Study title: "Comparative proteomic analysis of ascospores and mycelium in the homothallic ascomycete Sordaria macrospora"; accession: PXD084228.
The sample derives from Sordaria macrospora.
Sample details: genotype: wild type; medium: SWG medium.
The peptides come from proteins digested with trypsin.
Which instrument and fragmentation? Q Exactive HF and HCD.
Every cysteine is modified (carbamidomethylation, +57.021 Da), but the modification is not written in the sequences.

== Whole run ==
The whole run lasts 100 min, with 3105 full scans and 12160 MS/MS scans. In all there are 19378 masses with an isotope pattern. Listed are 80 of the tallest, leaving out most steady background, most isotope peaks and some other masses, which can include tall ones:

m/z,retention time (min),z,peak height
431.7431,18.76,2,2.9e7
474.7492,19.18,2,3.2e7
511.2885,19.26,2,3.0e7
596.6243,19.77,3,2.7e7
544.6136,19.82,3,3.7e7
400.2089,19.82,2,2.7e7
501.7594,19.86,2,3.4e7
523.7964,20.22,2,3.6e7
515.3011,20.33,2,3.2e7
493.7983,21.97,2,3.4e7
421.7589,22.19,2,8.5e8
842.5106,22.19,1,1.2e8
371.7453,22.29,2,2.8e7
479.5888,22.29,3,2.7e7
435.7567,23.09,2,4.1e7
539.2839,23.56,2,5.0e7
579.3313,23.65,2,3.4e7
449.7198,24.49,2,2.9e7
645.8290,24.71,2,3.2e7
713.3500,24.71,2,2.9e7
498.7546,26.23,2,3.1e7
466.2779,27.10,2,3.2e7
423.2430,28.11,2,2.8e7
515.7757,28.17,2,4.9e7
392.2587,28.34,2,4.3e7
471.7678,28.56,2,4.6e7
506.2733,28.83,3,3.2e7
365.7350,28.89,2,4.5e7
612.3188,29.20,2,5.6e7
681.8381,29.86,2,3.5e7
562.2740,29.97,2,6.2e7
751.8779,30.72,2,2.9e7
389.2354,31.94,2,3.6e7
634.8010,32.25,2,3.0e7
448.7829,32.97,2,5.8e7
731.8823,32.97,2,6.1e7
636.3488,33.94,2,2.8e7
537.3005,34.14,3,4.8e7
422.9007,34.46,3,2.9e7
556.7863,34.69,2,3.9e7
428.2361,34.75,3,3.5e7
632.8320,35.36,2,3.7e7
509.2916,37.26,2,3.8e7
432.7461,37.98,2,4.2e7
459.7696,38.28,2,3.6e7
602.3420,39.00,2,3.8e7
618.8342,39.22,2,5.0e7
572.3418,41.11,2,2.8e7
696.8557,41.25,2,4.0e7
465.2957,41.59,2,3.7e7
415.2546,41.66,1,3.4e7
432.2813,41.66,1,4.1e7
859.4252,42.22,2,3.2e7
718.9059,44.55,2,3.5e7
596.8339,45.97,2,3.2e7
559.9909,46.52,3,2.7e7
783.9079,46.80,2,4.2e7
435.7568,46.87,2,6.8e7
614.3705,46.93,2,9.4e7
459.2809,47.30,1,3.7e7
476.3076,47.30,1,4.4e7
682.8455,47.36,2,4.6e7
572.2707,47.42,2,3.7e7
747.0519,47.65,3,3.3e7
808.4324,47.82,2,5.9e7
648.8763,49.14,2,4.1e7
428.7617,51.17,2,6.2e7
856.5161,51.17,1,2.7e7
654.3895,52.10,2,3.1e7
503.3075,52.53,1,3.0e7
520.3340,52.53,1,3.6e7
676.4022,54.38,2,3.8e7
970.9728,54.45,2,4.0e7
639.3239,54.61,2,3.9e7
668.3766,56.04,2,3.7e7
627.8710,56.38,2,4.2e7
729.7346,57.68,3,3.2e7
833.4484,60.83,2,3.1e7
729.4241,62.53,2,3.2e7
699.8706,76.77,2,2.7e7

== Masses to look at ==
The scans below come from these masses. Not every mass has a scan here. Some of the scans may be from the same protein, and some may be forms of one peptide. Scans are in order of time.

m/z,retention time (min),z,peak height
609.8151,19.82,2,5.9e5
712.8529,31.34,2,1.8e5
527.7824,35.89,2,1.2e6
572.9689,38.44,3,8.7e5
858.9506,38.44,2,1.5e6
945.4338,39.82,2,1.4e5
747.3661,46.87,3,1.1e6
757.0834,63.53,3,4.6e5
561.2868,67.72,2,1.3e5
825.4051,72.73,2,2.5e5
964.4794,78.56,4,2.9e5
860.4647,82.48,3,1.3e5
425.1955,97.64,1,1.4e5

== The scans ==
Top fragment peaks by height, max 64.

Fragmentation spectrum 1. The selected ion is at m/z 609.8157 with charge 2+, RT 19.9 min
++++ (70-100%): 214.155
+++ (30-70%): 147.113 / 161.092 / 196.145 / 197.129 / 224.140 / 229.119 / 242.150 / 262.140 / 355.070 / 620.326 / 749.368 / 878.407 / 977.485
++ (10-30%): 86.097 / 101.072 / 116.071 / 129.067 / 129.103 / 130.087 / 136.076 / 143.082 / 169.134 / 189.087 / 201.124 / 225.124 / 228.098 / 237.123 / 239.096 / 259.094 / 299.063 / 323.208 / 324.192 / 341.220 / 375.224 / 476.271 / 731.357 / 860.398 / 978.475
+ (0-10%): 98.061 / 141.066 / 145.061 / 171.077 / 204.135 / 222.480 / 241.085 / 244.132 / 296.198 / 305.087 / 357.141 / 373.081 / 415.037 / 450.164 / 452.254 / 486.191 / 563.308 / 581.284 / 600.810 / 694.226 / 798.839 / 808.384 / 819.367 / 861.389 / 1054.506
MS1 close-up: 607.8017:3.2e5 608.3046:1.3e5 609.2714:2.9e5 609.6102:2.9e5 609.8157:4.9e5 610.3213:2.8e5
Peak assignments:
147.113,y1
262.140,y2
375.224,y3
476.271,y4
563.308,y5
620.326,y6
749.368,y7
878.407,y8
977.485,y9
242.150,b2
341.220,b3
129.103,y1-H2O
130.087,y1-NH3
244.132,y2-H2O
731.357,y7-H2O
860.398,y8-H2O
861.389,y8-NH3
224.140,b2-H2O
225.124,b2-NH3
323.208,b3-H2O
324.192,b3-NH3
452.254,b4-H2O
1054.506,b10-H2O
101.072,a1
214.155,a2
600.810,precursor-H2O++
145.061,internal GS
161.092,internal ST-CO
171.077,internal ST-H2O
189.087,internal ST
201.124,internal VE-CO
229.119,internal VE
259.094,internal EE
86.097,imm(L/I)
First choice: QLVEEGSTLDK, 0.99

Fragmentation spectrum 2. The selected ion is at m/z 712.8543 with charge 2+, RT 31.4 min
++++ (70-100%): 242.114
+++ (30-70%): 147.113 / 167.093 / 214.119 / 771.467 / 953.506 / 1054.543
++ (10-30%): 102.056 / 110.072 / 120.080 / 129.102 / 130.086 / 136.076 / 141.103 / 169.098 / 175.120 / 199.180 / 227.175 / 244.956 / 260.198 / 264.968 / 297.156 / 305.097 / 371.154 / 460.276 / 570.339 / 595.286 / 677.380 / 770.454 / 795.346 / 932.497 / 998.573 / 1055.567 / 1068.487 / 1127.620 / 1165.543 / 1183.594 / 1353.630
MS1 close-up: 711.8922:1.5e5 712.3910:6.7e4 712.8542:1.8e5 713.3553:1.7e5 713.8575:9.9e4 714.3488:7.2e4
Peak assignments: none made
First choice: no confident match

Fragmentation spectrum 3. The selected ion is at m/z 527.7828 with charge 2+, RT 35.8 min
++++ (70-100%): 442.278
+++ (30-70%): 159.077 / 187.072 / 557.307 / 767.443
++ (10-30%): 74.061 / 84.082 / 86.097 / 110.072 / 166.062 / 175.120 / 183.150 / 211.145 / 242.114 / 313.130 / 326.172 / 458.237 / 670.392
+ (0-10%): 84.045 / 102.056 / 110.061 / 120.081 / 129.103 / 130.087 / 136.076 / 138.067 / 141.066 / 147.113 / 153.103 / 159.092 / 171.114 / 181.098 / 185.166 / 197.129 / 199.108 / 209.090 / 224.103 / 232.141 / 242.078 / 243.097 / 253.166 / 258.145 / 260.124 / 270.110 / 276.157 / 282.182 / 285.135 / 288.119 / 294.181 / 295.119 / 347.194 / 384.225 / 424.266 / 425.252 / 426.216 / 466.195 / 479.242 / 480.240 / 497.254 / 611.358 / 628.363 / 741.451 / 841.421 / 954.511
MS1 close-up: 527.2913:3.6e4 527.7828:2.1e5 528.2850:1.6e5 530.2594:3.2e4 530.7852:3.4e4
Peak assignments:
175.120,y1
232.141,y2
442.278,y4
557.307,y5
670.392,y6
767.443,y7
384.225,y7++
187.072,b2
288.119,b3
424.266,y4-H2O
425.252,y4-NH3
270.110,b3-H2O
159.077,a2
260.124,a3
171.114,internal IG
181.098,internal TP-H2O
183.150,internal PL-CO
199.108,internal TP
211.145,internal PL
326.172,internal PLD
74.061,imm(T)
86.097,imm(L/I)
First choice: DATPLDPIGR, 0.99

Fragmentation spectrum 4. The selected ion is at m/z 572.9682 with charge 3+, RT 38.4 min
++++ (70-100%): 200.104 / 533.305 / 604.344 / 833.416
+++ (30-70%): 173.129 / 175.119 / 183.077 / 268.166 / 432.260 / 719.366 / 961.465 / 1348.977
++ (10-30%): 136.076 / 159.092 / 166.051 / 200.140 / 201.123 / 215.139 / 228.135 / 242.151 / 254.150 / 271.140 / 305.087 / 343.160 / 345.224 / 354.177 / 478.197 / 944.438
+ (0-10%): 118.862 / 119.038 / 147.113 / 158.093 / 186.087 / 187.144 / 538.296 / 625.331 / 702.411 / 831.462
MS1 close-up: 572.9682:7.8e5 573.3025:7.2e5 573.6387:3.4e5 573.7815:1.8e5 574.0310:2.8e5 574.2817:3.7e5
Peak assignments:
175.119,y1
345.224,y3
432.260,y4
533.305,y5
604.344,y6
719.366,y7
833.416,y8
961.465,y9
200.104,b2
271.140,b3
158.093,y1-NH3
944.438,y9-NH3
183.077,b2-NH3
354.177,b4-H2O
538.296,b6-H2O
625.331,b7-H2O
173.129,internal SL-CO
187.144,internal TI-CO
201.123,internal SL
215.139,internal TI
242.151,internal LQ
First choice: AQATIASLQNDATSGLR, 0.99

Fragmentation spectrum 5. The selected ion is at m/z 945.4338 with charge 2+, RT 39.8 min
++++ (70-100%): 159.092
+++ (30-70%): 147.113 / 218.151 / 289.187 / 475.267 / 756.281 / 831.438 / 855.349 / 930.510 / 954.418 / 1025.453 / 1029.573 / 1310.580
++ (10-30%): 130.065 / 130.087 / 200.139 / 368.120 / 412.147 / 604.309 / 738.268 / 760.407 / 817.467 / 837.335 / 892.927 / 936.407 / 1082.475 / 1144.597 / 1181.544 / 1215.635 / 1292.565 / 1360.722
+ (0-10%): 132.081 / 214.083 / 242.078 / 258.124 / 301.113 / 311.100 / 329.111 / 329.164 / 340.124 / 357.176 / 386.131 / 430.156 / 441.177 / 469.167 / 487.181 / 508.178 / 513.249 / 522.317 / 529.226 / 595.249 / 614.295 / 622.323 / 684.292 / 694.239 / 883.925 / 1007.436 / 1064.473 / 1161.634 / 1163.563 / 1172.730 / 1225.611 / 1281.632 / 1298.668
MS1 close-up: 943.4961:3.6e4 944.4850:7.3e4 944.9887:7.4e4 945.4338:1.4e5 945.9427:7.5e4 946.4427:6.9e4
Peak assignments: none made
First choice: no peptide assigned

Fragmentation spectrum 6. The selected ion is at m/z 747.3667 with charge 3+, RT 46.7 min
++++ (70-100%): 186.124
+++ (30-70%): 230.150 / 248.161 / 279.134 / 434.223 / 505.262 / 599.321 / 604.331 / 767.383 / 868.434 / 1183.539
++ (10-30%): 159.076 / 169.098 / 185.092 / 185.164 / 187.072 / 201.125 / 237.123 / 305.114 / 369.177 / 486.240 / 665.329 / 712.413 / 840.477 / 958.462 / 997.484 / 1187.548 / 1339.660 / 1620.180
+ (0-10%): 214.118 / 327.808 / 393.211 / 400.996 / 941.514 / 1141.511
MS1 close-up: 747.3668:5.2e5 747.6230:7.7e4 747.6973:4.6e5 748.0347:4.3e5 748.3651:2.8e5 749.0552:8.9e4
Peak assignments:
248.161,y2
434.223,y4
505.262,y5
604.331,y6
767.383,y7
868.434,y8
997.484,y9
1183.539,y11
230.150,b2
393.211,b3
958.462,b8
237.123,b4-NH3++
159.076,internal GE-CO
185.092,internal PS
187.072,internal GE
665.329,internal PSFSFV
First choice: TKYPSFSFVGEETYVAGETK, 0.99

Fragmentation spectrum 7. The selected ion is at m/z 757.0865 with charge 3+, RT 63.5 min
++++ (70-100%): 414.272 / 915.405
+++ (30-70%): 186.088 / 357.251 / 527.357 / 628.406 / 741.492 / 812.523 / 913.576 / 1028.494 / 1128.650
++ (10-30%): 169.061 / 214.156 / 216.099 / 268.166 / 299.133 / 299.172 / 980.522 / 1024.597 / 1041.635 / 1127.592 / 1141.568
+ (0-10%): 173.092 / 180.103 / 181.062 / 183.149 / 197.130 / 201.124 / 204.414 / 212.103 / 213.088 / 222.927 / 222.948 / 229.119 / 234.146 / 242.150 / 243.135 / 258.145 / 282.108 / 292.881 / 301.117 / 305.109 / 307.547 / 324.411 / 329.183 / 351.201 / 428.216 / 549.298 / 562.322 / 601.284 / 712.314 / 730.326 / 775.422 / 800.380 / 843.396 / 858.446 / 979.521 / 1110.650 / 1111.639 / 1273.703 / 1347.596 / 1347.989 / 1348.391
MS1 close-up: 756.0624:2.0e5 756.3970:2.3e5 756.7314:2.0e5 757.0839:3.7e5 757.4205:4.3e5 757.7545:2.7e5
Peak assignments:
357.251,y3
414.272,y4
527.357,y5
628.406,y6
741.492,y7
812.523,y8
913.576,y9
1041.635,y10
1128.650,y11
186.088,b2
299.172,b3
428.216,b4
800.380,b7
915.405,b8
1028.494,b9
1141.568,b10
1024.597,y10-NH3
1110.650,y11-H2O
1111.639,y11-NH3
169.061,b2-NH3
173.092,internal TA
201.124,internal LS
214.156,internal QL-CO
216.099,internal SQ
229.119,internal DI
242.150,internal QL
243.135,internal LE
258.145,internal EK
268.166,internal LGP
329.183,internal LSQ
First choice: GQLEKDEDILSQTALTLGPLK, 0.99

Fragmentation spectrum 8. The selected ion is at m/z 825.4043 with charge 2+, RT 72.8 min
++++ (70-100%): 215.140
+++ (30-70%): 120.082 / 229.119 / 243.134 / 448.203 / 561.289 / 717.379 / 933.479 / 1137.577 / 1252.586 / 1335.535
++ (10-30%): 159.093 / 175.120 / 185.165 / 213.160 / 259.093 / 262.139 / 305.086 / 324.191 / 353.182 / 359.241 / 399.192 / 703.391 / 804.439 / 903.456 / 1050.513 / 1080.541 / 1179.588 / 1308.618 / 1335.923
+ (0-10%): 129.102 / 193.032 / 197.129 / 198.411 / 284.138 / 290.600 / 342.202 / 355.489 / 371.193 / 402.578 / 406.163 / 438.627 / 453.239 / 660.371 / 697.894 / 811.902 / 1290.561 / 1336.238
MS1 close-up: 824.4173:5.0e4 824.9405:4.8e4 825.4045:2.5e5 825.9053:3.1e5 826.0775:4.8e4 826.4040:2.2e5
Peak assignments:
262.139,y2
448.203,y4
561.289,y5
717.379,y7
903.456,y8
1050.513,y9
1179.588,y10
1308.618,y11
243.134,b2
342.202,b3
129.102,y1-H2O
324.191,b3-H2O
453.239,b4-H2O
215.140,a2
185.165,internal IV-CO
213.160,internal IV
229.119,internal VE
259.093,internal EE
406.163,internal EEF
120.082,imm(F)
159.093,imm(W)
First choice: EIVEEFWGVIGEDK, 0.99

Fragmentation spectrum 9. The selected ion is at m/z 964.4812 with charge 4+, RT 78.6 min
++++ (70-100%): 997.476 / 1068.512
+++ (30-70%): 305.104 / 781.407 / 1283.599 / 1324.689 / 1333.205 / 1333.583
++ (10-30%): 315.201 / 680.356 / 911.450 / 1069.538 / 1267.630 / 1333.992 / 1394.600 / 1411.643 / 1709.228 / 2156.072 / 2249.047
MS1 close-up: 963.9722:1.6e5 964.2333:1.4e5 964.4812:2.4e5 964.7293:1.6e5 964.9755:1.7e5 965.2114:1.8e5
Peak assignments:
680.356,y5
781.407,y6
997.476,y8
1068.512,y9
1283.599,y11
1411.643,y12
First choice: EIKQEPDLAENFQNTVAAAATTVQNTASETYEQLK via the M+2 peak, 0.50

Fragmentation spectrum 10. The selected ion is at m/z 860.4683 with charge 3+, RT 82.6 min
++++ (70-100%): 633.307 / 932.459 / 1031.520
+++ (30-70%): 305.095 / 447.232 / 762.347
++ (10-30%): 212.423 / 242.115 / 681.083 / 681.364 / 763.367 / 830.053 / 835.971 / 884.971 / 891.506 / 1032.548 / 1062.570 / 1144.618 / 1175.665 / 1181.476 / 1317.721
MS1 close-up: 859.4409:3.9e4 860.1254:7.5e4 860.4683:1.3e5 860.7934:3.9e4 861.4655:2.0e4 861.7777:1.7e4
Peak assignments:
447.232,y4
633.307,y5
762.347,y6
932.459,y8
1031.520,y9
1144.618,y10
681.364,b7
891.506,b9
1062.570,b11
1175.665,b12
First choice: LPLN(deam)GGQPLGNLSTALVAVEWGSQR via the M+1 peak, 0.60 or LPLNGGQPLGNLSTALVAVEWGSQR via the M+2 peak, 0.25
Deamidation and a 13C precursor both add about 1 Da.

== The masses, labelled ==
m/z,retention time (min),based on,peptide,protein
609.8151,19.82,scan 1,QLVEEGSTLDK,Ubiquitin carboxyl-terminal hydrolase (A0A8S8ZP99)
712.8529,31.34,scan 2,unknown,-
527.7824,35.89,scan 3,DATPLDPIGR,Ubiquitin carboxyl-terminal hydrolase (A0A8S8ZP99)
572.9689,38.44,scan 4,AQATIASLQNDATSGLR,MSP domain-containing protein (A0A8S9A087)
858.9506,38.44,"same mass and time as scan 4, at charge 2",AQATIASLQNDATSGLR,MSP domain-containing protein (A0A8S9A087)
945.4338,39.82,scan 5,unknown,-
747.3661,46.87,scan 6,TKYPSFSFVGEETYVAGETK,Inositol-1-monophosphatase (A0A8S8ZN28)
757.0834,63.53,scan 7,GQLEKDEDILSQTALTLGPLK,Ubiquitin carboxyl-terminal hydrolase (A0A8S8ZP99)
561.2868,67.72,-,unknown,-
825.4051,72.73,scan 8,EIVEEFWGVIGEDK,Inositol-1-monophosphatase (A0A8S8ZN28)
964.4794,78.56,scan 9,EIKQEPDLAENFQNTVAAAATTVQNTASETYEQLK via the M+2 peak (uncertain),"MSP domain-containing protein (A0A8S9A087), if the peptide is right"
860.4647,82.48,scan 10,LPLN(deam)GGQPLGNLSTALVAVEWGSQR via the M+1 peak (uncertain),Inositol-1-monophosphatase (A0A8S8ZN28)
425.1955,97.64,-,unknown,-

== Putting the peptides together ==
- Scans 1, 3 and 7: 3 peptides of Ubiquitin carboxyl-terminal hydrolase (SMACR_00977, A0A8S8ZP99). These scans cover residues 128-138, 142-151 and 212-232 of its 253 residues.
- Scans 6, 8 and 10: 3 peptides of Inositol-1-monophosphatase (SMACR_00999, A0A8S8ZN28). These scans cover residues 61-80, 160-184 and 287-300 of its 305 residues.